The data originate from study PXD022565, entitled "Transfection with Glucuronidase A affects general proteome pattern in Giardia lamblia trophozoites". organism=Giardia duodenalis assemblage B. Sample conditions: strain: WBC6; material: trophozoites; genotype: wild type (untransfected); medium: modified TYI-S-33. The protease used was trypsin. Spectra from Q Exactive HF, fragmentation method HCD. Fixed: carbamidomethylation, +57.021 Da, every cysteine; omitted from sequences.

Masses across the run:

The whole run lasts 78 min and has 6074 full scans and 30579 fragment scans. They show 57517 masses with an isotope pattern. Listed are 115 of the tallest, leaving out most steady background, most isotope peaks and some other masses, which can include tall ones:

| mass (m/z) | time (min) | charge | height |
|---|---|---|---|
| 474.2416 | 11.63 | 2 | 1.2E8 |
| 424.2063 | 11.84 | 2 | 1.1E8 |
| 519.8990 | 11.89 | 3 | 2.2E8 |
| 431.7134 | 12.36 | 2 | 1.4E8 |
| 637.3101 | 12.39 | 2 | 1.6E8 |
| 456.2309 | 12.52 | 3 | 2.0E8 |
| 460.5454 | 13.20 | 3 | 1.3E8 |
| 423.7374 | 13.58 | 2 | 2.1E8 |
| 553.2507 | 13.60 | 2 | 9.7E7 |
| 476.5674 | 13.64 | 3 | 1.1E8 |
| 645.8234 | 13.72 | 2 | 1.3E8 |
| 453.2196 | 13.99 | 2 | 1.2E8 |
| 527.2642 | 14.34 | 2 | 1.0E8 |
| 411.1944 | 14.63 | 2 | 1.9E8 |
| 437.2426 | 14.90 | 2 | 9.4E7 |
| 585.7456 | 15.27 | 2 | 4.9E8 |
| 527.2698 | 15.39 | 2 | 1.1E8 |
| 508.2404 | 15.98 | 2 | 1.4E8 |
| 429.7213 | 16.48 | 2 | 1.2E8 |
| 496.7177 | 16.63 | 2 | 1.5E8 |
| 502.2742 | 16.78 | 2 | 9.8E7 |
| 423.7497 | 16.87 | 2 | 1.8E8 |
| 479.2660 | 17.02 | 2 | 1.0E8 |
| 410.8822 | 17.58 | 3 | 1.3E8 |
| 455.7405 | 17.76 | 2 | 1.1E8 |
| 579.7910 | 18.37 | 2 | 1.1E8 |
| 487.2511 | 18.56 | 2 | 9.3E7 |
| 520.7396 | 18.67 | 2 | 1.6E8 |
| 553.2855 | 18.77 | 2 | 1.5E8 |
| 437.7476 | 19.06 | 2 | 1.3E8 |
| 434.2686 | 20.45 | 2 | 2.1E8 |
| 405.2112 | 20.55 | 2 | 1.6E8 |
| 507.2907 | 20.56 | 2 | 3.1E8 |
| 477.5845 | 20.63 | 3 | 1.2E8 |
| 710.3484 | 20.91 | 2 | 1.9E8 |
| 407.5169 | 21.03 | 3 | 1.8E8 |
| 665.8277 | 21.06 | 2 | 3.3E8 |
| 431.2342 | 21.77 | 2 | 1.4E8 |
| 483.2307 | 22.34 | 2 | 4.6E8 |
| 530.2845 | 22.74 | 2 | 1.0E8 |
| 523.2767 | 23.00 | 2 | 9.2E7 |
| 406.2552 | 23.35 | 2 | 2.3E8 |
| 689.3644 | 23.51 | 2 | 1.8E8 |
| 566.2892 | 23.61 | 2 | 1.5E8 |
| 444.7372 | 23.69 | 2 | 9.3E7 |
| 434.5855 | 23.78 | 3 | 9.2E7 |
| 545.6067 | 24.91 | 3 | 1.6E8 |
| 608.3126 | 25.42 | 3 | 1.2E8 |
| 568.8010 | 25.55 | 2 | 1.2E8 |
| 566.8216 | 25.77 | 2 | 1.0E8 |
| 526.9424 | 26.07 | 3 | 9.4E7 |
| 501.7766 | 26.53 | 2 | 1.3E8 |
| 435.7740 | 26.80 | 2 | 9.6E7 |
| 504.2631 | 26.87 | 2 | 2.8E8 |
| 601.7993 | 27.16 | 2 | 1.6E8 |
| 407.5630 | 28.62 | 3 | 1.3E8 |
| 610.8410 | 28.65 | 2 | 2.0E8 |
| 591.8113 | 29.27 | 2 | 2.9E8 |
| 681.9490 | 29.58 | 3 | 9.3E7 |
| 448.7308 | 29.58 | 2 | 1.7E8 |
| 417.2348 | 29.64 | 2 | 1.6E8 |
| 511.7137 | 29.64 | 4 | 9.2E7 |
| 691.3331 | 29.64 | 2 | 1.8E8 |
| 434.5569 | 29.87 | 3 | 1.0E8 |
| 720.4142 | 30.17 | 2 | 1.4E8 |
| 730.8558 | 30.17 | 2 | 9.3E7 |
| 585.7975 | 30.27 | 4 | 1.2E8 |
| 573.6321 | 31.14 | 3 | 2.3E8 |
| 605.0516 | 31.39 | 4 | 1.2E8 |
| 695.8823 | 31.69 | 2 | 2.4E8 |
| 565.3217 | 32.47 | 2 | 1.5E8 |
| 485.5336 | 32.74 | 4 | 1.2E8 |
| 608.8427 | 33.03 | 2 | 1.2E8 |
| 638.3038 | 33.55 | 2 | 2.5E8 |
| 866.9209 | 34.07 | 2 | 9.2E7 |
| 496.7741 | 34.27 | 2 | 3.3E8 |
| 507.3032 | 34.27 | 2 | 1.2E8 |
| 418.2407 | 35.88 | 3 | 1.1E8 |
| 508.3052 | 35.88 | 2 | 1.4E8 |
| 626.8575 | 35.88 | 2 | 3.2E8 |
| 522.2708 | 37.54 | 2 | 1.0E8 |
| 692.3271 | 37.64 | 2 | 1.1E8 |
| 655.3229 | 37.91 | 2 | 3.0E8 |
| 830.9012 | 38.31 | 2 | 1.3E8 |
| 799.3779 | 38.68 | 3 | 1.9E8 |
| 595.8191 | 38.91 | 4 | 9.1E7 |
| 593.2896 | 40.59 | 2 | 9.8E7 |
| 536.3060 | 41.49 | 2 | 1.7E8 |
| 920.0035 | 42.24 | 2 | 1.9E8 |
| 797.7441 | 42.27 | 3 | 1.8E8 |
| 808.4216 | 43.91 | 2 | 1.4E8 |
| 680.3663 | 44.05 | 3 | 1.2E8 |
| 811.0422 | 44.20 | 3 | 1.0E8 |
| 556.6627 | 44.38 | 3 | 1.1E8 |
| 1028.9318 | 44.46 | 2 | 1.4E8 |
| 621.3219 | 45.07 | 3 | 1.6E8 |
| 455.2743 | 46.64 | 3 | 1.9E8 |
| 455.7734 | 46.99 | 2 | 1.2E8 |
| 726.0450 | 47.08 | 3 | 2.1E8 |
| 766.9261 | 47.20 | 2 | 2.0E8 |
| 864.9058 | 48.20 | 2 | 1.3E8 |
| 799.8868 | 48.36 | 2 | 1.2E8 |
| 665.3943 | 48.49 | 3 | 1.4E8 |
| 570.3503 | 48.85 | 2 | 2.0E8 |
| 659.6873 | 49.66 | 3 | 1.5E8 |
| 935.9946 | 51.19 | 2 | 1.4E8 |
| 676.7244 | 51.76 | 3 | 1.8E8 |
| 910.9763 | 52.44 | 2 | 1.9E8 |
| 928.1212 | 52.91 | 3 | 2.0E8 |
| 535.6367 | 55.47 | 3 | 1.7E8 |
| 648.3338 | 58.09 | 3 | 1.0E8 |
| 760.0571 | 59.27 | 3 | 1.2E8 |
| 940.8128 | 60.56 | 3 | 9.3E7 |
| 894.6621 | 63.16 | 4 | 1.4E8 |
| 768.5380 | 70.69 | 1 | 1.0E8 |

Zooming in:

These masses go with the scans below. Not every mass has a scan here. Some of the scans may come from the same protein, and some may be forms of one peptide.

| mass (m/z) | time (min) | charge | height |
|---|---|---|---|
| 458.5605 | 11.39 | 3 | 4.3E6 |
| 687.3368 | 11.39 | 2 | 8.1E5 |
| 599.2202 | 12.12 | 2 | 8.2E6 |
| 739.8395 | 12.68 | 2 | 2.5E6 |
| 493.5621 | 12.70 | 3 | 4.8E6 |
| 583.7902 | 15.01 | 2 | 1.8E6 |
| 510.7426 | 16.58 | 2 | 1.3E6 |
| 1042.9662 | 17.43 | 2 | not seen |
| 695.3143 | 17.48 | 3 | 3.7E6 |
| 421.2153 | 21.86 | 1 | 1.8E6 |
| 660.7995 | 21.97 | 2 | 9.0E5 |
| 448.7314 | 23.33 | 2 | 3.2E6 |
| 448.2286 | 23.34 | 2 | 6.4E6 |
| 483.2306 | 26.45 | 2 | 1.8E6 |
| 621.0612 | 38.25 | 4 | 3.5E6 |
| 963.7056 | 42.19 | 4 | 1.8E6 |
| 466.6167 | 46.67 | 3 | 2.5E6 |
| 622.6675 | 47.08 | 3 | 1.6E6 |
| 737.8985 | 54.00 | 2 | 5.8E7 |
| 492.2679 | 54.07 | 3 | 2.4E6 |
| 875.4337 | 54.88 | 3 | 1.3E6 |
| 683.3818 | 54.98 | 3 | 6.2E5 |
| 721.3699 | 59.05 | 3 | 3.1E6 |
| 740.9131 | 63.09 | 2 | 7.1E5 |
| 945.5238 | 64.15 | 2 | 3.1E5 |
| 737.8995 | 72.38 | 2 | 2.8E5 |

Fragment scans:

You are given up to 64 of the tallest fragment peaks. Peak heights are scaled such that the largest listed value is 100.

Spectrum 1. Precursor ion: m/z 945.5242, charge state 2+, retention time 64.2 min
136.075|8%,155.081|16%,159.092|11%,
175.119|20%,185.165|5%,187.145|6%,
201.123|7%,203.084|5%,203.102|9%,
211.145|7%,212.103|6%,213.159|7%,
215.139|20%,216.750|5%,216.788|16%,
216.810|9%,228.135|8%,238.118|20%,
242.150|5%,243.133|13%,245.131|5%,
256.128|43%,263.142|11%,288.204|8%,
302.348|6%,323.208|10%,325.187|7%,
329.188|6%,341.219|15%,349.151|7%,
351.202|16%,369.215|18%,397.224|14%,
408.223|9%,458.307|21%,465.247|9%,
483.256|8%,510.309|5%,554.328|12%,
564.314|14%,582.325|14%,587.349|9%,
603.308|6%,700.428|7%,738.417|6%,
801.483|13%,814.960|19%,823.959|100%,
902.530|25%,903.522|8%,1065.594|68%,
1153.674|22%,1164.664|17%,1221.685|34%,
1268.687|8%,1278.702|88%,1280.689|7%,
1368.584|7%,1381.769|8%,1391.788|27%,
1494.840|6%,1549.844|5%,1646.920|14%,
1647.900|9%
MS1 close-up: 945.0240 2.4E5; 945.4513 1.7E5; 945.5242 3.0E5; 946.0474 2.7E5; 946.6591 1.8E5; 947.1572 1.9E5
Top hit: LEPGTLGGVYTTLEGLLR picked at isotope +1 (high, 99%)
Protein: Zinc-finger protein zpr1 (QR46_1858, A0A132NVP8)
Fragment matches: 136.08 Y immonium | 155.08 int(PG) | 175.12 y1 | 203.10 int(TT) | 215.14 a2 | 228.14 int(LGG) | 238.12 int(PGT-H2O) | 243.13 b2 | 256.13 int(PGT) | 288.20 y2 | 369.22 int(PGTL) | 458.31 y4 | 483.26 int(PGTLGG) | 587.35 y5 | 700.43 y6 | 738.42 y14-NH3^2 | 801.48 y7 | 814.96 y16-H2O^2 | 823.96 y16^2 | 902.53 y8 | 1065.59 y9 | 1164.66 y10 | 1221.69 y11 | 1278.70 y12 | 1391.79 y13 | 1549.84 y15 | 1646.92 y16

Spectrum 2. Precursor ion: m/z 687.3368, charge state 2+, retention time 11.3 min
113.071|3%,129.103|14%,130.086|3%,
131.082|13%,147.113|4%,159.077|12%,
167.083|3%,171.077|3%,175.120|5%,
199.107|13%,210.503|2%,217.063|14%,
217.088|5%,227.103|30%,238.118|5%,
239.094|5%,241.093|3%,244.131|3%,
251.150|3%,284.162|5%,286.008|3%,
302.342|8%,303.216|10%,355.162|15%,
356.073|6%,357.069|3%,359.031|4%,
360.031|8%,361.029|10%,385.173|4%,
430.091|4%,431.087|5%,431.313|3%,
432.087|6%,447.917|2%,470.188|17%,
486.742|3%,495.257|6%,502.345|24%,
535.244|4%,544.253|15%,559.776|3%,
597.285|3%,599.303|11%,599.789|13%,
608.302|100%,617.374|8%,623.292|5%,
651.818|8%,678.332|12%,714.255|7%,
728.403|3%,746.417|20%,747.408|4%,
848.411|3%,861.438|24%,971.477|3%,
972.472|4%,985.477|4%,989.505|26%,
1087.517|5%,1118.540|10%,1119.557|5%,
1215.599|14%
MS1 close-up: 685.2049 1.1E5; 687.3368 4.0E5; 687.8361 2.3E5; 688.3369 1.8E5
Top hit: ASPEQDEDAKRK (high, 99%)
Fragment matches: 129.10 y1-H2O | 130.09 y1-NH3 | 131.08 a2 | 147.11 y1 | 159.08 b2 | 199.11 int(PE-CO) | 227.10 int(PE) | 238.12 b3-H2O | 303.22 y2 | 355.16 int(PEQ) | 385.17 b4 | 431.31 y3 | 470.19 int(PEQD) | 486.74 y8-NH3^2 | 495.26 y8^2 | 502.35 y4 | 559.78 y9^2 | 599.30 y10-H2O^2 | 599.79 y10-NH3^2 | 608.30 y10^2 | 617.37 y5 | 651.82 y11^2 | 678.33 p-H2O^2 | 714.26 int(PEQDED) | 728.40 y6-H2O | 746.42 y6 | 861.44 y7 | 971.48 y8-H2O | 972.47 y8-NH3 | 989.51 y8 | 1118.54 y9 | 1215.60 y10

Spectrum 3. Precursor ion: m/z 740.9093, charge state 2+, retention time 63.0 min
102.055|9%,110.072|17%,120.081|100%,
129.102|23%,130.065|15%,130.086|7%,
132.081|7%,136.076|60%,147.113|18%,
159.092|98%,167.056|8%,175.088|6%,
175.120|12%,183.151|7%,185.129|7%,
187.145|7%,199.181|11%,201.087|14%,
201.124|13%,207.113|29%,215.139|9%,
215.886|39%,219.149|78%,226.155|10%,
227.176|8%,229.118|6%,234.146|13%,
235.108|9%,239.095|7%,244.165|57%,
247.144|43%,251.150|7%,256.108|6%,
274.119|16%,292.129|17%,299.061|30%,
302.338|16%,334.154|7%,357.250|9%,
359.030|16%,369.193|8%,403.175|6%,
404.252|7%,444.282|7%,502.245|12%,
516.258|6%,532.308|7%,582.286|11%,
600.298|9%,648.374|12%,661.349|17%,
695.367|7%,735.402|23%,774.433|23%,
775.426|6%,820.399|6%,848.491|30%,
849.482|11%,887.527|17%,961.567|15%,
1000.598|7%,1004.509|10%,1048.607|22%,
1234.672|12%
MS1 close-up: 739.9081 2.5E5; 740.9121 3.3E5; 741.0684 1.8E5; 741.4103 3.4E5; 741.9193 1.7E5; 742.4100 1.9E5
Top hit: VFWSILSGFSLPK (fairly high, 90%)
Fragment matches: 120.08 F immonium | 129.10 y1-H2O | 130.09 y1-NH3 | 147.11 y1 | 159.09 W immonium | 199.18 int(IL-CO) | 201.12 int(SI) | 207.11 int(FS-CO) | 219.15 a2 | 226.16 y2-H2O | 227.18 int(IL) | 235.11 int(FS) | 244.17 y2 | 247.14 b2 | 256.11 int(WS-H2O) | 274.12 int(WS) | 292.13 int(SGF) | 334.15 int(FW) | 357.25 y3 | 444.28 y4 | 502.25 b4-H2O | 648.37 y6 | 735.40 y7 | 848.49 y8 | 961.57 y9 | 1048.61 y10 | 1234.67 y11

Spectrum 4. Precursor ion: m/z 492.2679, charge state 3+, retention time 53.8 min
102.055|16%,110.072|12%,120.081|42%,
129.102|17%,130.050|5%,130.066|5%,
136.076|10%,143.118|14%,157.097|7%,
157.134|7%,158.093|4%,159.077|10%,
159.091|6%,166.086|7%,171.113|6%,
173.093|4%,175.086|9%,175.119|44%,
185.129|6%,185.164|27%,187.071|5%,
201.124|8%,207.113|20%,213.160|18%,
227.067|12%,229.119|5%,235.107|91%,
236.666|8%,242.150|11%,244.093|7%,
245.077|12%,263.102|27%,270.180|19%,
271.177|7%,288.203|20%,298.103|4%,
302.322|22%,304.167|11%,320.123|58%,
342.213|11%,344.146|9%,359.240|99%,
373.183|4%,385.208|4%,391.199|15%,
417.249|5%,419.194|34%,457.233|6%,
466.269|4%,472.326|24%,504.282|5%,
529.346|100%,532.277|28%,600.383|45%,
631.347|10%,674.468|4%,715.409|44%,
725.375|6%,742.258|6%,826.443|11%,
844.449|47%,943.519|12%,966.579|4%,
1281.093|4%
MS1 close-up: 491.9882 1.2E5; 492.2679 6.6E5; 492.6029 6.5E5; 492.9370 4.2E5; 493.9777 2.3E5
Top hit: DFGVLVEDAGIALR (high, 99%)
Fragment matches: 102.06 E immonium | 120.08 F immonium | 129.10 int(GV-CO) | 143.12 int(GI-CO) | 157.10 int(GV) | 157.13 int(IA-CO) | 158.09 y1-NH3 | 159.08 int(DA-CO) | 171.11 int(GI) | 175.12 y1 | 185.13 int(IA) | 185.16 int(VL-CO) | 187.07 int(DA) | 201.12 int(VE-CO) | 213.16 int(VL) | 227.07 int(ED-H2O) | 229.12 int(VE) | 235.11 a2 | 236.67 y4^2 | 242.15 int(AGI) | 244.09 int(DAG) | 245.08 int(ED) | 263.10 b2 | 270.18 int(GVL) | 271.18 y2-NH3 | 288.20 y2 | 304.17 int(FGV) | 320.12 b3 | 342.21 y3-NH3 | 344.15 int(VED) | 359.24 y3 | 391.20 a4 | 417.25 int(FGVL) | 419.19 b4 | 472.33 y4 | 504.28 a5 | 529.35 y5 | 532.28 b5 | 600.38 y6 | 631.35 b6 | 715.41 y7 | 826.44 y8-H2O | 844.45 y8 | 943.52 y9

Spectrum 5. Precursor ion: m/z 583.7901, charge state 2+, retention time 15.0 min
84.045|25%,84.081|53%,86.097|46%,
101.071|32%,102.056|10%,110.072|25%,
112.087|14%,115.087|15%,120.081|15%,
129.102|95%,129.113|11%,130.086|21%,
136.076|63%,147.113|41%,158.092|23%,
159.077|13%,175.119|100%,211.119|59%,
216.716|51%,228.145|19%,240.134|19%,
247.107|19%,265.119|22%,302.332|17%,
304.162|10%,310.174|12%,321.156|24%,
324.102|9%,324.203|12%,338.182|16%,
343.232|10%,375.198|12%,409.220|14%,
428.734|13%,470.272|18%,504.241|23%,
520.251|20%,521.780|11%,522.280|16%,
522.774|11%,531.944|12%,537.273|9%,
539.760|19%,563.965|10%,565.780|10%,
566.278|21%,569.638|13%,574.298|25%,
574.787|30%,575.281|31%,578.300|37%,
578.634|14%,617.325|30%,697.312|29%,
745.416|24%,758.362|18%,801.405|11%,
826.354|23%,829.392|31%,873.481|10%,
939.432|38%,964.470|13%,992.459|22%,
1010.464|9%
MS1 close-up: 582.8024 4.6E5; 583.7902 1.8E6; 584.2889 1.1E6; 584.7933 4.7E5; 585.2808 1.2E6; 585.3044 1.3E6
Top hit: ARLECQAYR (high, 99%)
Protein: Proteasome subunit alpha type (QR46_2502, A0A132NTU2)
Fragment matches: 84.05 E-H2O immonium | 86.10 L/I immonium | 101.07 Q immonium | 102.06 E immonium | 112.09 R-NH3 immonium | 129.11 R immonium | 136.08 Y immonium | 158.09 y1-NH3 | 175.12 y1 | 211.12 b2-NH3 | 228.15 b2 | 321.16 y2-NH3 | 324.20 b3-NH3 | 338.18 y2 | 409.22 y3 | 470.27 b4 | 520.25 y4-NH3 | 537.27 y4 | 539.76 y8-NH3^2 | 574.79 p-H2O^2 | 575.28 p-NH3^2 | 697.31 y5 | 758.36 b6 | 801.41 a7 | 826.35 y6 | 829.39 b7 | 939.43 y7 | 964.47 a8 | 992.46 b8

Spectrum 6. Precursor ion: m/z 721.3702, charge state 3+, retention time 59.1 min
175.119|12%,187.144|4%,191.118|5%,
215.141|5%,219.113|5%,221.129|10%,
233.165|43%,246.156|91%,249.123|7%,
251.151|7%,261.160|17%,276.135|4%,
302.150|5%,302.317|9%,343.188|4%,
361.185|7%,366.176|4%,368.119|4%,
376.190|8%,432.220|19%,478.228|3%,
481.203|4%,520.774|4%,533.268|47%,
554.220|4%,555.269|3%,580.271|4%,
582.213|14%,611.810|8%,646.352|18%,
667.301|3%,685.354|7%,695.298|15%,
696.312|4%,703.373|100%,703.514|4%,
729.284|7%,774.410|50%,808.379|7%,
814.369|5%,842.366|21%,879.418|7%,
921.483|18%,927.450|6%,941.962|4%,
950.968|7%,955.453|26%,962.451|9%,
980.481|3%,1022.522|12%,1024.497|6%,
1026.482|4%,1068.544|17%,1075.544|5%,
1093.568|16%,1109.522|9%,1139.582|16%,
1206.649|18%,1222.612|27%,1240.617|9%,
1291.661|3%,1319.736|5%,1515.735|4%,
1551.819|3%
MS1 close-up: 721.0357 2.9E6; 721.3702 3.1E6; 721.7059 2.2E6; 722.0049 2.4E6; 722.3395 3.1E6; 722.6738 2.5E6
Top hit: IFDVDDHIIATFAGLTADAR picked at isotope +1 (high, 99%)
Protein: Proteasome subunit alpha type (QR46_2502, A0A132NTU2)
Fragment matches: 175.12 y1 | 187.14 int(LT-CO) | 191.12 int(FA-CO) | 215.14 int(LT) | 219.11 int(FA) | 221.13 int(TF-CO) | 233.17 a2 | 246.16 y2 | 249.12 int(TF) | 251.15 int(HI) | 261.16 b2 | 276.14 int(FAG) | 343.19 y7-H2O^2 | 361.19 y3 | 366.18 int(DHI) | 368.12 int(DDH) | 376.19 b3 | 432.22 y4 | 478.23 b8^2 | 481.20 int(DDHI) | 533.27 y5 | 611.81 b11-H2O^2 | 646.35 y6 | 685.35 y7-H2O | 703.37 y7 | 774.41 y8 | 814.37 a7 | 842.37 b7 | 921.48 y9 | 941.96 y18-H2O^2 | 950.97 y18^2 | 955.45 b8 | 1022.52 y10 | 1024.50 y19^2 | 1068.54 b9 | 1075.54 y11-H2O | 1093.57 y11 | 1139.58 b10 | 1206.65 y12 | 1222.61 b11-H2O | 1240.62 b11 | 1319.74 y13 | 1515.74 b14

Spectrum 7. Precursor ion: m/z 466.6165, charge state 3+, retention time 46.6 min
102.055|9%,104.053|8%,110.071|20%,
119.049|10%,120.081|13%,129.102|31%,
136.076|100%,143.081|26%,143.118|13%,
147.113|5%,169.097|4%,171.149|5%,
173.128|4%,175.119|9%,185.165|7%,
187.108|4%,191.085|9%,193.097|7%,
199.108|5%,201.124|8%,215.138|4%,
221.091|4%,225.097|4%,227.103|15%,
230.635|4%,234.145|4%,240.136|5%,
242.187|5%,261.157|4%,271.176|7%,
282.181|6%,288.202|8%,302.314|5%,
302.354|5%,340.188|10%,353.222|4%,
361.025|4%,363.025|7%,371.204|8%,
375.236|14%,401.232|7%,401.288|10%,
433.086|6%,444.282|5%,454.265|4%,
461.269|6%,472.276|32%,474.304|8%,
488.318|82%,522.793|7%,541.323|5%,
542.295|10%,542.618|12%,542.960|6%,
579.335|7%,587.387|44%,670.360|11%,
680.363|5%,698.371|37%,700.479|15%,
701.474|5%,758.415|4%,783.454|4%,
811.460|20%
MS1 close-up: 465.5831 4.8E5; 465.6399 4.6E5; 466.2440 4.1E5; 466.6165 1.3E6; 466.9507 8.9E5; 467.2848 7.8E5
Top hit: KTEIPELVSLRL (high, 99%)
Fragment matches: 102.06 E immonium | 271.18 y2-NH3 | 288.20 y2 | 340.19 int(EIP) | 401.29 y3 | 444.28 a4 | 454.27 b4-H2O | 472.28 b4 | 488.32 y4 | 587.39 y5 | 680.36 b6-H2O | 698.37 b6 | 700.48 y6 | 811.46 b7

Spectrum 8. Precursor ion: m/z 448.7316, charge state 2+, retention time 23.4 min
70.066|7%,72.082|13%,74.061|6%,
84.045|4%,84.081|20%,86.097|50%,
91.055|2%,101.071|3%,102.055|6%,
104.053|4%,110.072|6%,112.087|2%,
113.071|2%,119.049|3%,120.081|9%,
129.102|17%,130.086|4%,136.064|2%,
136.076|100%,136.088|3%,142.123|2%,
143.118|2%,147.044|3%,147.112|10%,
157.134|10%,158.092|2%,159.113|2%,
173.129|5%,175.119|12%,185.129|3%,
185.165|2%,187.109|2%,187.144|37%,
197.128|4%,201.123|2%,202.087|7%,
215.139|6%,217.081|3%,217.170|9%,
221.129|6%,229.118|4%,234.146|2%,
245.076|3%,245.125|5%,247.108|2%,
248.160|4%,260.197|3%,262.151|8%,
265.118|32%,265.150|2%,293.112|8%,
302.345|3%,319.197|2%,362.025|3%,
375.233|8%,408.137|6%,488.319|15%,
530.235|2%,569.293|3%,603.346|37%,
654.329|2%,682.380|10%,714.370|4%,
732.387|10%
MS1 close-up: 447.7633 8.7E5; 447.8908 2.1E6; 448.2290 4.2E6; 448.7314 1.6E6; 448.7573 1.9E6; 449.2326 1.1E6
Top hit: YEDLISR picked at isotope +1 (high, 99%)
Fragment matches: 84.05 E-H2O immonium | 86.10 L/I immonium | 102.06 E immonium | 112.09 R-NH3 immonium | 136.08 Y immonium | 158.09 y1-NH3 | 173.13 int(IS-CO) | 175.12 y1 | 201.12 int(IS) | 217.08 int(ED-CO) | 229.12 int(DL) | 245.08 int(ED) | 245.13 y2-NH3 | 262.15 y2 | 265.12 a2 | 293.11 b2 | 375.23 y3 | 408.14 b3 | 488.32 y4 | 603.35 y5 | 714.37 y6-H2O | 732.39 y6

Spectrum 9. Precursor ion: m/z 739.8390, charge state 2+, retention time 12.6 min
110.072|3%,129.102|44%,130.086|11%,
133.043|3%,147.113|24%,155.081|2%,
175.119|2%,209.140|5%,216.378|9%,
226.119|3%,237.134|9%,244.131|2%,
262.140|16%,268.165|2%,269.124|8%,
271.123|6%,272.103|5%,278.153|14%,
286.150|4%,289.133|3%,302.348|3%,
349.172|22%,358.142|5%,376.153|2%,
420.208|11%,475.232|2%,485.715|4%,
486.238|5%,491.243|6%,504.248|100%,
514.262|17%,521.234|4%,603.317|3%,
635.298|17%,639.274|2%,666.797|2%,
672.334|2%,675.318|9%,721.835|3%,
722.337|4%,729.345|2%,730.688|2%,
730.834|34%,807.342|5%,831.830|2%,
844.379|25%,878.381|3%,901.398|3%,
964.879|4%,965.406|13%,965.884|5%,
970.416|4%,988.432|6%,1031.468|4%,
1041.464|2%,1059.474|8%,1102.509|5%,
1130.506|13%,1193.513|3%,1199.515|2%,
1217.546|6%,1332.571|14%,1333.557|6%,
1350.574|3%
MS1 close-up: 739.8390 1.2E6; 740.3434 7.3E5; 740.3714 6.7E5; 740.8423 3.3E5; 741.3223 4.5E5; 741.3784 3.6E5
Top hit: ERLDSAGDGSAASDK (high, 99%)
Fragment matches: 129.10 y1-H2O | 130.09 y1-NH3 | 147.11 y1 | 244.13 y2-H2O | 262.14 y2 | 269.12 b2-NH3 | 286.15 b2 | 349.17 y3 | 420.21 y4 | 485.72 b10-H2O^2 | 491.24 y5 | 514.26 b4 | 521.23 b11-H2O^2 | 635.30 y7 | 672.33 b6 | 675.32 y14^2 | 729.35 b7 | 730.83 p-H2O^2 | 807.34 y9 | 844.38 b8 | 878.38 y10 | 901.40 b9 | 965.41 y11 | 970.42 b10-H2O | 988.43 b10 | 1031.47 a11 | 1041.46 b11-H2O | 1059.47 b11 | 1102.51 a12 | 1130.51 b12 | 1193.51 y13 | 1199.52 b13-H2O | 1217.55 b13 | 1332.57 b14

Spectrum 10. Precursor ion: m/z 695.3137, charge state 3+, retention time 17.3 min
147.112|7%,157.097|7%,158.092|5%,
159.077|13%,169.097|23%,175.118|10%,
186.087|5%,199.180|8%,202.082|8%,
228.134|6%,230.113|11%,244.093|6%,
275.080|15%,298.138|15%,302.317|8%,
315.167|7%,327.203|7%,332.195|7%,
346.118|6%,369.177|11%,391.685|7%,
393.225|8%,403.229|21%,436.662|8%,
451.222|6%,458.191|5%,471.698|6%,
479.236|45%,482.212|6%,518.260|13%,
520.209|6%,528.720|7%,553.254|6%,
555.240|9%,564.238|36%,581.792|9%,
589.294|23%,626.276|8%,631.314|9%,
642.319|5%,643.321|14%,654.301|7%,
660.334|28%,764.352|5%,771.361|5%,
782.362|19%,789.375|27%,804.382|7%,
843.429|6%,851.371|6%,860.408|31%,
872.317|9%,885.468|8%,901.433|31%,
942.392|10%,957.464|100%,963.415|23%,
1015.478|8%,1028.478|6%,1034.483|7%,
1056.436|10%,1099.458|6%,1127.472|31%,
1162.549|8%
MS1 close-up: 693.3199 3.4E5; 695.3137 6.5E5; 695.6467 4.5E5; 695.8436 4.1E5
Top hit: GVVHCTQCNAPAEAADANAK (high, 99%)
Fragment matches: 147.11 y1 | 157.10 b2 | 158.09 int(NA-CO) | 169.10 int(AP) | 186.09 int(NA) | 230.11 int(TQ) | 275.08 int(CN) | 298.14 int(PAE) | 315.17 y3-NH3 | 332.20 y3 | 346.12 int(CNA) | 369.18 int(APAE) | 391.69 b7^2 | 393.23 b4 | 403.23 y4 | 471.70 b8^2 | 479.24 y10^2 | 518.26 y5 | 520.21 b9-NH3^2 | 528.72 b9^2 | 553.25 b5 | 555.24 b10-H2O^2 | 564.24 b10^2 | 589.29 y6 | 642.32 y7-H2O | 654.30 b6 | 660.33 y7 | 764.35 b7-H2O | 771.36 y8-H2O | 782.36 b7 | 789.38 y8 | 860.41 y9 | 942.39 b8 | 957.46 y10 | 1056.44 b9 | 1127.47 b10

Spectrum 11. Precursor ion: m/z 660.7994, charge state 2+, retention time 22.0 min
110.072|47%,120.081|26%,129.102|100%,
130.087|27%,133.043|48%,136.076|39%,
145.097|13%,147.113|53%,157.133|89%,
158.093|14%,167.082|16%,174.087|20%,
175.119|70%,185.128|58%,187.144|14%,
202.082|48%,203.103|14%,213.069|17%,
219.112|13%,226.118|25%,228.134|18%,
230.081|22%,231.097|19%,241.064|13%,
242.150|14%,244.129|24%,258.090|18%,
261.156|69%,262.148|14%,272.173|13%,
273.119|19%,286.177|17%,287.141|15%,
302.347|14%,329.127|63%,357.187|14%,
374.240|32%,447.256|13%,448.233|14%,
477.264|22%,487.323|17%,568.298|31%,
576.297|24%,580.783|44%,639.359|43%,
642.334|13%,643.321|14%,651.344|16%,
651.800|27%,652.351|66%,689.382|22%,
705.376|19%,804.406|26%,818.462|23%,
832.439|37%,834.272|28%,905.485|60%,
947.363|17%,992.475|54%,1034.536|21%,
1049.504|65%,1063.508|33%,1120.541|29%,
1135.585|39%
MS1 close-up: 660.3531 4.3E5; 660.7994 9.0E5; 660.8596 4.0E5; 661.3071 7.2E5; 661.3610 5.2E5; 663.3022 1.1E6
Top hit: CPACSEEILNK (high, 99%)
Protein: Zinc-finger protein zpr1 (QR46_1858, A0A132NVP8)
Fragment matches: 129.10 y1-H2O | 130.09 y1-NH3 | 133.04 a1 | 147.11 y1 | 244.13 y2-NH3 | 258.09 b2 | 261.16 y2 | 329.13 b3 | 374.24 y3 | 487.32 y4 | 580.78 y10^2 | 651.80 p-H2O^2 | 832.44 y7 | 834.27 b7 | 947.36 b8 | 992.48 y8 | 1063.51 y9
Probably mixed in: NSAGSTDIQCLR, 2+, precursor 661.31. Ions: 175.12 y1 | 202.08 b2 | 273.12 b3 | 448.23 y3 | 804.41 y6 | 1049.50 y9 | 1120.54 y10

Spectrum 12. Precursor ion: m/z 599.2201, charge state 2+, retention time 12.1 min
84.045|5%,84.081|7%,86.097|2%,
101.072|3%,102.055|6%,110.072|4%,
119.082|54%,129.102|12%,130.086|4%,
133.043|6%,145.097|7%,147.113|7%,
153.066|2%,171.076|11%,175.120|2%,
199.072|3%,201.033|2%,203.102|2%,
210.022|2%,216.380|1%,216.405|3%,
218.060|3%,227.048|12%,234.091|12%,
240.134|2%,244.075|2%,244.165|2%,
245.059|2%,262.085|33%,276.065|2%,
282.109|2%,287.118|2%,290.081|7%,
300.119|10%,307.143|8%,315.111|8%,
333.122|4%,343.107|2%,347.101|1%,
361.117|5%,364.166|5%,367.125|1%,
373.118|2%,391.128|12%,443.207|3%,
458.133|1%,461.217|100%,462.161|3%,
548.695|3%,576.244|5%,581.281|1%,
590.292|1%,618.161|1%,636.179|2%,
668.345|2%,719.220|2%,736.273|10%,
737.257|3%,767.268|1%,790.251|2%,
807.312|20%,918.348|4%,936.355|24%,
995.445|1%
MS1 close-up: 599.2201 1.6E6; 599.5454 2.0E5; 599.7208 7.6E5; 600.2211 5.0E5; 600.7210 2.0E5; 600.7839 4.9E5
Top hit: TCEACDPGCK (high, 99%)
Fragment matches: 84.05 E-H2O immonium | 84.08 K-NH3 immonium | 102.06 E immonium | 129.10 y1-H2O | 130.09 y1-NH3 | 133.04 C(cam) immonium | 147.11 y1 | 218.06 int(GC) | 234.09 a2 | 244.08 b2-H2O | 262.09 b2 | 276.07 int(CD) | 290.08 int(CE) | 307.14 y2 | 315.11 int(PGC) | 343.11 int(CEA-H2O) | 347.10 int(ACD) | 361.12 int(CEA) | 364.17 y3 | 373.12 b3-H2O | 391.13 b3 | 443.21 y4-H2O | 461.22 y4 | 462.16 b4 | 548.70 y9^2 | 576.24 y5 | 736.27 y6 | 807.31 y7 | 918.35 y8-H2O | 936.36 y8

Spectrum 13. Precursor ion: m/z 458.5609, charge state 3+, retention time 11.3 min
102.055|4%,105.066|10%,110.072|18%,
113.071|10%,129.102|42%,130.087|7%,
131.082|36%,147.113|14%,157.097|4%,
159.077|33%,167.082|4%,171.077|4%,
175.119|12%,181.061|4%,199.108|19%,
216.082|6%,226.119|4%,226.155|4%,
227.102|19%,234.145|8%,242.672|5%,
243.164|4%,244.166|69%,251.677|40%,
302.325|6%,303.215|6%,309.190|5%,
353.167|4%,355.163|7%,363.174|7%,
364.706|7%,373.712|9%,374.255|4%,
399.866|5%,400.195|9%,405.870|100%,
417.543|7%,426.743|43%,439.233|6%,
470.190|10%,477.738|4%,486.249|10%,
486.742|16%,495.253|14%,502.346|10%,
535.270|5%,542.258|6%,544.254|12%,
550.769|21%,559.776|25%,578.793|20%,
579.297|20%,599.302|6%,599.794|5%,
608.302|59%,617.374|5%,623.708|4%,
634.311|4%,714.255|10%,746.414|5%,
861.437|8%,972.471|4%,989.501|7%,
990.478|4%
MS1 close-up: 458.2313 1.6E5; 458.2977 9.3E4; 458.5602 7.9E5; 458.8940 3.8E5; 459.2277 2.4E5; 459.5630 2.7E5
Same neutral mass as scan 2, in a different charge state and at about the same time. Shared peaks include scan 2's y4, y5, y6, y7, y8, y8^2, y9^2 and y10^2.
Top hit: ASPEQDEDAKRK (high, 99%)
Fragment matches: 102.06 E immonium | 129.10 y1-H2O | 130.09 y1-NH3 | 131.08 a2 | 147.11 y1 | 159.08 b2 | 243.16 y4-NH3^2 | 251.68 y4^2 | 303.22 y2 | 309.19 y5^2 | 355.16 int(PEQ) | 364.71 y6-H2O^2 | 373.71 y6^2 | 405.87 y10^3 | 470.19 int(PEQD) | 486.25 y8-H2O^2 | 486.74 y8-NH3^2 | 495.25 y8^2 | 502.35 y4 | 550.77 y9-H2O^2 | 559.78 y9^2 | 599.30 y10-H2O^2 | 599.79 y10-NH3^2 | 608.30 y10^2 | 617.37 y5 | 714.26 int(PEQDED) | 746.41 y6 | 861.44 y7 | 972.47 y8-NH3 | 989.50 y8

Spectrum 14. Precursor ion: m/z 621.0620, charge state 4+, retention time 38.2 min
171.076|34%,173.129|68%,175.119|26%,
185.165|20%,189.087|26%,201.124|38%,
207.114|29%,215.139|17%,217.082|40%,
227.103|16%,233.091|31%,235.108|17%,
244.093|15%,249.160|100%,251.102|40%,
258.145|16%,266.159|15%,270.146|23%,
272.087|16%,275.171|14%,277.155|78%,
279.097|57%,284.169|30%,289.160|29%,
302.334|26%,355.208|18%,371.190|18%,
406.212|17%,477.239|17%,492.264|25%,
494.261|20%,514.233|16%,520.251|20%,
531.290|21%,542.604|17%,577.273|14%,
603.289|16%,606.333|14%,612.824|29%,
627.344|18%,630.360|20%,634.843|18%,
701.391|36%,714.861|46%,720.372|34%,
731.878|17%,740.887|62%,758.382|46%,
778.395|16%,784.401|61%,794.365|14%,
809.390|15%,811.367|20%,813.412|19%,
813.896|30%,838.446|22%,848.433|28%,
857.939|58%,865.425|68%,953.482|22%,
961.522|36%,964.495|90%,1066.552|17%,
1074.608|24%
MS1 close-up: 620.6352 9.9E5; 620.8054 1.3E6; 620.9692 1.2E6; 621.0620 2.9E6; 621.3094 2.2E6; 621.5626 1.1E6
Top hit: YDSSLTVFSPDGHLIQVEHAHK picked at isotope +1 (high, 99%)
Protein: Proteasome subunit alpha type (QR46_2502, A0A132NTU2)
Fragment matches: 251.10 a2 | 266.16 y2-H2O | 279.10 b2 | 284.17 y2 | 355.21 y3 | 492.26 y4 | 494.26 y13^3 | 520.25 int(PDGHL) | 603.29 y5-H2O | 606.33 y10^2 | 634.84 y11^2 | 720.37 y6 | 731.88 y13-H2O^2 | 740.89 y13^2 | 784.40 y14^2 | 848.43 y7 | 857.94 y15^2 | 961.52 y8 | 1074.61 y9

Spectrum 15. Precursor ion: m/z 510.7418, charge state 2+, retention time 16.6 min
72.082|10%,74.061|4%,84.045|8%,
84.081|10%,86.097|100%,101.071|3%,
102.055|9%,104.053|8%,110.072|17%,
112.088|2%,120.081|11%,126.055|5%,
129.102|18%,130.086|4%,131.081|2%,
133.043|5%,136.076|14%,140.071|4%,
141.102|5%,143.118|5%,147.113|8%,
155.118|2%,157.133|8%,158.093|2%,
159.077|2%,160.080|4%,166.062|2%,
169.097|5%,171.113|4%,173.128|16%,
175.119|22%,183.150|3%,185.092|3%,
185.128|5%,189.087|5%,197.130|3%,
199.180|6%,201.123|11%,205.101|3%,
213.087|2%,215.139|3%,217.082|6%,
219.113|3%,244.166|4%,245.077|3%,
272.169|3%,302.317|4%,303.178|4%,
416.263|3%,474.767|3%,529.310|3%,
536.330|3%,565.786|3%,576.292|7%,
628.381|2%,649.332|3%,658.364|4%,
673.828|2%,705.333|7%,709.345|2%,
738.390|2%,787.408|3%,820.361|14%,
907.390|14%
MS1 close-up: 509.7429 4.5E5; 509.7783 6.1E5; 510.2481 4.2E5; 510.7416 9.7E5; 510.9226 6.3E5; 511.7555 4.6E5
Top hit: LSDECIQR (high, 99%)
Protein: Uncharacterized protein (QR46_0340, A0A132NZY1)
Fragment matches: 84.05 E-H2O immonium | 86.10 L/I immonium | 101.07 Q immonium | 102.06 E immonium | 112.09 R-NH3 immonium | 133.04 C(cam) immonium | 158.09 y1-NH3 | 173.13 a2 | 175.12 y1 | 201.12 b2 | 217.08 int(DE-CO) | 245.08 int(DE) | 303.18 y2 | 416.26 y3 | 576.29 y4 | 705.33 y5 | 820.36 y6 | 907.39 y7

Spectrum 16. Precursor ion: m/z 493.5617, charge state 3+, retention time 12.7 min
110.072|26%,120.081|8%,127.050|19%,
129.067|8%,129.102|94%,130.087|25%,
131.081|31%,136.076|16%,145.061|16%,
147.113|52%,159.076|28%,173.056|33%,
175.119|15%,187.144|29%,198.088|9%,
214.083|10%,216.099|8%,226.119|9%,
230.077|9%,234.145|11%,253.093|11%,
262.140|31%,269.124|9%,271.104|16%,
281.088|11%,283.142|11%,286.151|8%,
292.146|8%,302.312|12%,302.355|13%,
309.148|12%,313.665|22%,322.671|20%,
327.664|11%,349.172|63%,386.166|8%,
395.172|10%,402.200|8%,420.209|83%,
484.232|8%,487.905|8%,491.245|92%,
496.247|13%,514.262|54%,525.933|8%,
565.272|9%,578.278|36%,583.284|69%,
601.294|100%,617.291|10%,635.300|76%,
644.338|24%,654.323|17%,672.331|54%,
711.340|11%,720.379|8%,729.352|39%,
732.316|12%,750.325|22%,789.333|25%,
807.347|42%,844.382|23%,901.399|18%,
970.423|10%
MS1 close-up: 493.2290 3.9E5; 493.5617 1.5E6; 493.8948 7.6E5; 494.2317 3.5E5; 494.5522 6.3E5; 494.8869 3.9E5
Same neutral mass as scan 9, in a different charge state and at about the same time. Shared peaks include that scan's b9, y1, y2, y3, y4, y5, y7 and y9.
Top hit: ERLDSAGDGSAASDK (high, 99%)
Fragment matches: 127.05 int(GS-H2O) | 129.07 int(AG) | 129.10 y1-H2O | 130.09 y1-NH3 | 131.08 int(SA-CO) | 145.06 int(GS) | 147.11 y1 | 159.08 int(SA) | 173.06 int(GD) | 198.09 int(SAG-H2O) | 216.10 int(SAG) | 230.08 int(GDG) | 262.14 y2 | 269.12 b2-NH3 | 286.15 b2 | 292.15 b5-H2O^2 | 309.15 y7-H2O^2 | 327.66 b6-H2O^2 | 349.17 y3 | 395.17 y9-H2O^2 | 402.20 y4-H2O | 420.21 y4 | 491.25 y5 | 496.25 b4-H2O | 514.26 b4 | 578.28 y6 | 583.28 b5-H2O | 601.29 b5 | 617.29 y7-H2O | 635.30 y7 | 644.34 a6 | 654.32 b6-H2O | 672.33 b6 | 711.34 b7-H2O | 729.35 b7 | 732.32 y8-H2O | 750.33 y8 | 789.33 y9-H2O | 807.35 y9 | 844.38 b8 | 901.40 b9 | 970.42 b10-H2O

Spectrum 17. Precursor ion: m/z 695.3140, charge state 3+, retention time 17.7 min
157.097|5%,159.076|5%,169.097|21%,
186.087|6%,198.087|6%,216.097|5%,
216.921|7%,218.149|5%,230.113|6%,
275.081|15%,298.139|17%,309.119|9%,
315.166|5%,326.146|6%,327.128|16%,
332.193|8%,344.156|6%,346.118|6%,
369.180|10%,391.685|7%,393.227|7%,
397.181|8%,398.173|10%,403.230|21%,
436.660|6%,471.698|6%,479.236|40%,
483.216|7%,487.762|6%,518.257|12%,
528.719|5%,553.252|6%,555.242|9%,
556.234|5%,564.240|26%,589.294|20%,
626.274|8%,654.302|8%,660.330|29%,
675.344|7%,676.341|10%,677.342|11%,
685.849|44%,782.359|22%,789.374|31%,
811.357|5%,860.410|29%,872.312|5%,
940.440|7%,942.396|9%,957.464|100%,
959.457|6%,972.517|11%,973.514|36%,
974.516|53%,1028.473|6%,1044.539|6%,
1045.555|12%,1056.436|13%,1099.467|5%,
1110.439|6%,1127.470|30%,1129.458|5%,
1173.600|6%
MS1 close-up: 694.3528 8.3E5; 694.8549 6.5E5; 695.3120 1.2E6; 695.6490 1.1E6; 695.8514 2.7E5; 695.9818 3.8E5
Same precursor as scan 10 and at about the same time. The peaks in common include scan 10's y4, y5, y6, y7, y8, y9, y10 and y10^2.
Top hit: GVVHCTQCNAPAEAADANAK (high, 99%)
Fragment matches: 157.10 b2 | 169.10 int(AP) | 186.09 int(NA) | 218.15 y2 | 230.11 int(TQ) | 275.08 int(CN) | 298.14 int(PAE) | 315.17 y3-NH3 | 332.19 y3 | 346.12 int(CNA) | 391.69 b7^2 | 393.23 b4 | 403.23 y4 | 471.70 b8^2 | 479.24 y10^2 | 518.26 y5 | 528.72 b9^2 | 553.25 b5 | 555.24 int(PAEAAD) | 564.24 b10^2 | 589.29 y6 | 654.30 b6 | 660.33 y7 | 782.36 b7 | 789.37 y8 | 860.41 y9 | 940.44 y10-NH3 | 942.40 b8 | 957.46 y10 | 1056.44 b9 | 1110.44 b10-NH3 | 1127.47 b10

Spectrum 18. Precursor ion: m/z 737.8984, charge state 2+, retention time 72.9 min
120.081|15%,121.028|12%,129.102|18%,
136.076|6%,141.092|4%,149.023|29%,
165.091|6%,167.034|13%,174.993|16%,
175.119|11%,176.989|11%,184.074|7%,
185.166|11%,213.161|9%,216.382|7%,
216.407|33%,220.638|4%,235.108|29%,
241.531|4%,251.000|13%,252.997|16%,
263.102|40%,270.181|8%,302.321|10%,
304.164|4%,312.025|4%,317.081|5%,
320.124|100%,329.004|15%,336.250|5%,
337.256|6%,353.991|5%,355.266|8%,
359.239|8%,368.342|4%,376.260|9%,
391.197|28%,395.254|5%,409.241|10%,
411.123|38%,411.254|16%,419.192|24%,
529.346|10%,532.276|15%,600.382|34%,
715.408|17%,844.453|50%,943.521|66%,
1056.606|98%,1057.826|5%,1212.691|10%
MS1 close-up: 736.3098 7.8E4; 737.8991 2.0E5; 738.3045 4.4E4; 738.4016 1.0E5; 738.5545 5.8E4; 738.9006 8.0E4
The same neutral mass as scan 4, in a different charge state, but 19 min later. Shared peaks include that scan's b5, y1, y3, y5, y6, y7, y8 and y9.
Top hit: DFGVLVEDAGIALR (high, 99%)
Fragment matches: 120.08 F immonium | 175.12 y1 | 185.17 int(VL-CO) | 213.16 int(VL) | 235.11 a2 | 263.10 b2 | 270.18 int(GVL) | 304.16 int(FGV) | 320.12 b3 | 359.24 y3 | 391.20 a4 | 419.19 b4 | 529.35 y5 | 532.28 b5 | 600.38 y6 | 715.41 y7 | 844.45 y8 | 943.52 y9 | 1056.61 y10 | 1212.69 y12

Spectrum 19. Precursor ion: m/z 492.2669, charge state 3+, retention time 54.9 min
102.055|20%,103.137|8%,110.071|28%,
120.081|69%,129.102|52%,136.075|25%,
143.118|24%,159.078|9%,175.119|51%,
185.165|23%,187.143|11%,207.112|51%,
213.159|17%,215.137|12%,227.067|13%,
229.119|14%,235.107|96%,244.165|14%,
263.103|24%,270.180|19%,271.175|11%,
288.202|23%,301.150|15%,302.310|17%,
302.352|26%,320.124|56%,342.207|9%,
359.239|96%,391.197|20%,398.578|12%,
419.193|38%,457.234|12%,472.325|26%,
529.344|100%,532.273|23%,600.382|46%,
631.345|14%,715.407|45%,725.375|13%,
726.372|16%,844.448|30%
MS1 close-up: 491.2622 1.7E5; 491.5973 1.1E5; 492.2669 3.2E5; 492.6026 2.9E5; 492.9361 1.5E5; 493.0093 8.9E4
The same precursor as scan 4. Shared peaks include that scan's y1, y2, y3, y4, y5, y6, y7 and y8.
Top hit: DFGVLVEDAGIALR (high, 99%)
Fragment matches: 102.06 E immonium | 120.08 F immonium | 175.12 y1 | 185.17 int(VL-CO) | 213.16 int(VL) | 229.12 int(VE) | 235.11 a2 | 263.10 b2 | 270.18 int(GVL) | 271.18 y2-NH3 | 288.20 y2 | 320.12 b3 | 359.24 y3 | 391.20 a4 | 419.19 b4 | 472.33 y4 | 529.34 y5 | 532.27 b5 | 600.38 y6 | 631.35 b6 | 715.41 y7 | 844.45 y8

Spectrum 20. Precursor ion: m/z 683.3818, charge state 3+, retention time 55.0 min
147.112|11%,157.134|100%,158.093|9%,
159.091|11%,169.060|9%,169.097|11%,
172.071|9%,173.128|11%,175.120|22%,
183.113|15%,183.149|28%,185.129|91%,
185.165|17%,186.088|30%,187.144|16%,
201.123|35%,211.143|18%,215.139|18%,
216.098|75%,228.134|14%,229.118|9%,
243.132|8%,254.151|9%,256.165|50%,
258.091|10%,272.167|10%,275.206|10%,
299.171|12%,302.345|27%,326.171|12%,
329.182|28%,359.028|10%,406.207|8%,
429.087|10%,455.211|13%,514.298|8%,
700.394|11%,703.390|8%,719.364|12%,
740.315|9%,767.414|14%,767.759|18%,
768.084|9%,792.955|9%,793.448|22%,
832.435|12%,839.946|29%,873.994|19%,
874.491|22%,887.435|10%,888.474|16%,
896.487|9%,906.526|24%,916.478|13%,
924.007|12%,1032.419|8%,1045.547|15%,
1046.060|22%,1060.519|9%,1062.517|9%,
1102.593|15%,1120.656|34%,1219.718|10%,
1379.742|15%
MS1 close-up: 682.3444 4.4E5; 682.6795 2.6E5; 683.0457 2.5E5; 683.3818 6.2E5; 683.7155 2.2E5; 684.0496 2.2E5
Top hit: ALAIGNQCVTIIEFLEKK picked at isotope +1 (high, 99%)
Protein: Proteasome subunit alpha type (QR46_2502, A0A132NTU2)
Fragment matches: 147.11 y1 | 157.13 a2 | 185.13 b2 | 256.17 b3 | 275.21 y2 | 793.45 y6 | 839.95 y14^2 | 896.49 y15^2 | 906.53 y7 | 1120.66 y9 | 1219.72 y10 | 1379.74 y11

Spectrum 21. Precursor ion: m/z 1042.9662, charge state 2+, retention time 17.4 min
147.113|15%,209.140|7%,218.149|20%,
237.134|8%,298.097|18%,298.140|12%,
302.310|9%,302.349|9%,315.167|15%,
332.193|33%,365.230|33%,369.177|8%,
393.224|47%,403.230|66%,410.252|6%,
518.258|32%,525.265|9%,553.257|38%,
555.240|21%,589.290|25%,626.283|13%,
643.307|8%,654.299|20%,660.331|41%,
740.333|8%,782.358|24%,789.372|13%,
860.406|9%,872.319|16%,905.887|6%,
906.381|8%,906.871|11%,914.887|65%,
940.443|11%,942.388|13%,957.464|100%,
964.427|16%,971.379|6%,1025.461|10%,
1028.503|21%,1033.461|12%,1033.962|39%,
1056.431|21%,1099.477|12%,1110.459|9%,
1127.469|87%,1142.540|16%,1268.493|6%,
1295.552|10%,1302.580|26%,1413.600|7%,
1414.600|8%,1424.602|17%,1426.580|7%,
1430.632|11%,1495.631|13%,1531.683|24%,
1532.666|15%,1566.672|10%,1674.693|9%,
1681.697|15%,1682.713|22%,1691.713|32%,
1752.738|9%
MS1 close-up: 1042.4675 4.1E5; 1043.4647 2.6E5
Top hit: GVVHCTQCNAPAEAADANAK picked at isotope +1 (high, 99%)
Fragment matches: 147.11 y1 | 209.14 int(VH-CO) | 218.15 y2 | 237.13 int(VH) | 298.10 int(HC) | 298.14 int(PAE) | 315.17 y3-NH3 | 332.19 y3 | 365.23 a4 | 369.18 int(APAE) | 393.22 b4 | 403.23 y4 | 518.26 y5 | 553.26 b5 | 555.24 b10-H2O^2 | 589.29 y6 | 643.31 y7-NH3 | 654.30 b6 | 660.33 y7 | 782.36 b7 | 789.37 y8 | 860.41 y9 | 905.89 y17-H2O^2 | 906.38 y17-NH3^2 | 914.89 y17^2 | 940.44 y10-NH3 | 942.39 b8 | 957.46 y10 | 964.43 y18^2 | 1028.50 y11 | 1033.46 p-H2O^2 | 1033.96 p-NH3^2 | 1056.43 b9 | 1099.48 a10 | 1110.46 b10-NH3 | 1127.47 b10 | 1142.54 y12 | 1295.55 b12 | 1302.58 y13 | 1413.60 y14-NH3 | 1414.60 y14-NH3 iso1 | 1424.60 b13 | 1430.63 y14 | 1495.63 b14 | 1531.68 y15 | 1566.67 b15 | 1674.69 y16-NH3 | 1681.70 b16 | 1682.71 b16 iso1 | 1691.71 y16 | 1752.74 b17

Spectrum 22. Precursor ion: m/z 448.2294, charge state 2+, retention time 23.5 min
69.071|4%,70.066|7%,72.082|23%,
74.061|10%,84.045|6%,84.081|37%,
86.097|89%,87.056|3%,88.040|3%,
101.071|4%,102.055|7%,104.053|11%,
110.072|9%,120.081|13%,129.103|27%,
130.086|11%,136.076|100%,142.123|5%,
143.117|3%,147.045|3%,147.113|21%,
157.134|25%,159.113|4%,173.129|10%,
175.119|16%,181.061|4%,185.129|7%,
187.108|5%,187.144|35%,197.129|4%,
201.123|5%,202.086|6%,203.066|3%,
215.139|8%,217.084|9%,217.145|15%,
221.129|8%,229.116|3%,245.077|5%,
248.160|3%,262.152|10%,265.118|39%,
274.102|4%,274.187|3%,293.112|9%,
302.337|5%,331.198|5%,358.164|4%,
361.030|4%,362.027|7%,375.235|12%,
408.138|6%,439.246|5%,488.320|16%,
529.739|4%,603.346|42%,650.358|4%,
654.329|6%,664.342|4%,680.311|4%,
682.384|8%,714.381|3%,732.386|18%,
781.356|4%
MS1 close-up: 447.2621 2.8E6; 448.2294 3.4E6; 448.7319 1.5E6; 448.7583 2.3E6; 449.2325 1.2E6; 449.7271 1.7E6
Top hit: YEDLISR (high, 99%)
Fragment matches: 84.05 E-H2O immonium | 86.10 L/I immonium | 88.04 D immonium | 102.06 E immonium | 136.08 Y immonium | 173.13 int(IS-CO) | 175.12 y1 | 201.12 int(IS) | 217.08 int(ED-CO) | 229.12 int(DL) | 245.08 int(ED) | 262.15 y2 | 265.12 a2 | 293.11 b2 | 375.24 y3 | 408.14 b3 | 488.32 y4 | 603.35 y5 | 714.38 y6-H2O | 732.39 y6

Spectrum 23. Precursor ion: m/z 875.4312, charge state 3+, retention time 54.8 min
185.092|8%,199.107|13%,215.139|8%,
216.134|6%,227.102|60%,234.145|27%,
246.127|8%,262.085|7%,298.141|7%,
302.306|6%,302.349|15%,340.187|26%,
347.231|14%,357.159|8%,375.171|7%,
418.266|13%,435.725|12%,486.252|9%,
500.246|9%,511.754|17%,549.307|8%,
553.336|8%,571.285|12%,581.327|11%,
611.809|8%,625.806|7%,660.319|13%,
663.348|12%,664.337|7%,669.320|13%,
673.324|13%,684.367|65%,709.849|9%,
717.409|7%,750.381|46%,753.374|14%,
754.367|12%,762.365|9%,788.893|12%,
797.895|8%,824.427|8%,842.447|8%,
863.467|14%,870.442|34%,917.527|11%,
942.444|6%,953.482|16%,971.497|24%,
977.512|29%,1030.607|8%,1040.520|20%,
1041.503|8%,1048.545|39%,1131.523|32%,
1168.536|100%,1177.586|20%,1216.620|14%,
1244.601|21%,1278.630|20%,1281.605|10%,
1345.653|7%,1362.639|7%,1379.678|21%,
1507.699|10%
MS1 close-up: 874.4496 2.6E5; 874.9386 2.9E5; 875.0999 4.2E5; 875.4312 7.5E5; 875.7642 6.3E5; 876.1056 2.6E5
Top hit: RIDDAIWTCITTEANLSNMALSK picked at isotope +1 (high, 99%)
Fragment matches: 215.14 int(IT) | 216.13 y2-H2O | 234.15 y2 | 262.09 int(TC) | 347.23 y3 | 357.16 int(TCI-H2O) | 375.17 int(TCI) | 418.27 y4 | 435.73 b7^2 | 486.25 b8^2 | 500.25 b4 | 549.31 y5 | 571.29 b5 | 663.35 y6 | 664.34 b11-H2O^2 | 673.32 b11^2 | 684.37 b6 | 750.38 y7 | 842.45 a7 | 863.47 y8 | 870.44 b7 | 953.48 b8-H2O | 971.50 b8 | 977.51 y9 | 1048.55 y10 | 1131.52 b9 | 1168.54 y21-H2O^2 | 1177.59 y11 | 1216.62 a10 | 1244.60 b10 | 1278.63 y12 | 1345.65 b11 | 1362.64 y13-NH3 | 1379.68 y13

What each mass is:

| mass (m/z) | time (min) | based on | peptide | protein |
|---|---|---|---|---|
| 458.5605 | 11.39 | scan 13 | ASPEQDEDAKRK | - |
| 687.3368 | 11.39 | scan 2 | ASPEQDEDAKRK | - |
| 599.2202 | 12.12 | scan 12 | TCEACDPGCK | - |
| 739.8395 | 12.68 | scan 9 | ERLDSAGDGSAASDK | - |
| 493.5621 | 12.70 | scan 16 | ERLDSAGDGSAASDK | - |
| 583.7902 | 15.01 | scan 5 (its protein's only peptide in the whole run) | ARLECQAYR | Proteasome subunit alpha type (A0A132NTU2) (rests on one peptide) |
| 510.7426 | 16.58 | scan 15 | LSDECIQR | Uncharacterized protein (A0A132NZY1) |
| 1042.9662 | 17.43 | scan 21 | GVVHCTQCNAPAEAADANAK picked at isotope +1 | - |
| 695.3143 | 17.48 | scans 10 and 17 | GVVHCTQCNAPAEAADANAK | - |
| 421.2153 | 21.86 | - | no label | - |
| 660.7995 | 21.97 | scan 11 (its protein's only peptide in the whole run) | CPACSEEILNK | Zinc-finger protein zpr1 (A0A132NVP8) (rests on one peptide) |
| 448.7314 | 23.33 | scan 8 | YEDLISR picked at isotope +1 | - |
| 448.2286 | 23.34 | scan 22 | YEDLISR | - |
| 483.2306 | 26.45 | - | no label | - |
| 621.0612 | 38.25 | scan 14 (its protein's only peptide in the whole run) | YDSSLTVFSPDGHLIQVEHAHK picked at isotope +1 | Proteasome subunit alpha type (A0A132NTU2) (rests on one peptide) |
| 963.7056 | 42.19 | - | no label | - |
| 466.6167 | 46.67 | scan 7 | KTEIPELVSLRL | - |
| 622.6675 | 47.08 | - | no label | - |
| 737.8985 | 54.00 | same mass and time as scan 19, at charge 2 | DFGVLVEDAGIALR | - |
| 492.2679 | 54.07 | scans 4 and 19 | DFGVLVEDAGIALR | - |
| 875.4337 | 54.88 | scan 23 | RIDDAIWTCITTEANLSNMALSK picked at isotope +1 | - |
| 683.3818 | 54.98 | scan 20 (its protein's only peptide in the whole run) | ALAIGNQCVTIIEFLEKK picked at isotope +1 | Proteasome subunit alpha type (A0A132NTU2) (rests on one peptide) |
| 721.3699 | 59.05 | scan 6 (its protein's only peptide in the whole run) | IFDVDDHIIATFAGLTADAR picked at isotope +1 | Proteasome subunit alpha type (A0A132NTU2) (rests on one peptide) |
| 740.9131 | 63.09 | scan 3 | VFWSILSGFSLPK | - |
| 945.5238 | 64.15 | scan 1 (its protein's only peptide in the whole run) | LEPGTLGGVYTTLEGLLR picked at isotope +1 | Zinc-finger protein zpr1 (A0A132NVP8) (rests on one peptide) |
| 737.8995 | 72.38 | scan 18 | DFGVLVEDAGIALR | - |

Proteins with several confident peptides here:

- Scans 1 and 11: 2 peptides of Zinc-finger protein zpr1 (QR46_1858, A0A132NVP8). These scans cover residues 273-283 and 361-378 of its 474 residues.
- Scans 5, 6, 14 and 20: 4 peptides of Proteasome subunit alpha type (QR46_2502, A0A132NTU2). These scans cover residues 5-26, 64-83, 89-97 and 159-176 of its 214 residues.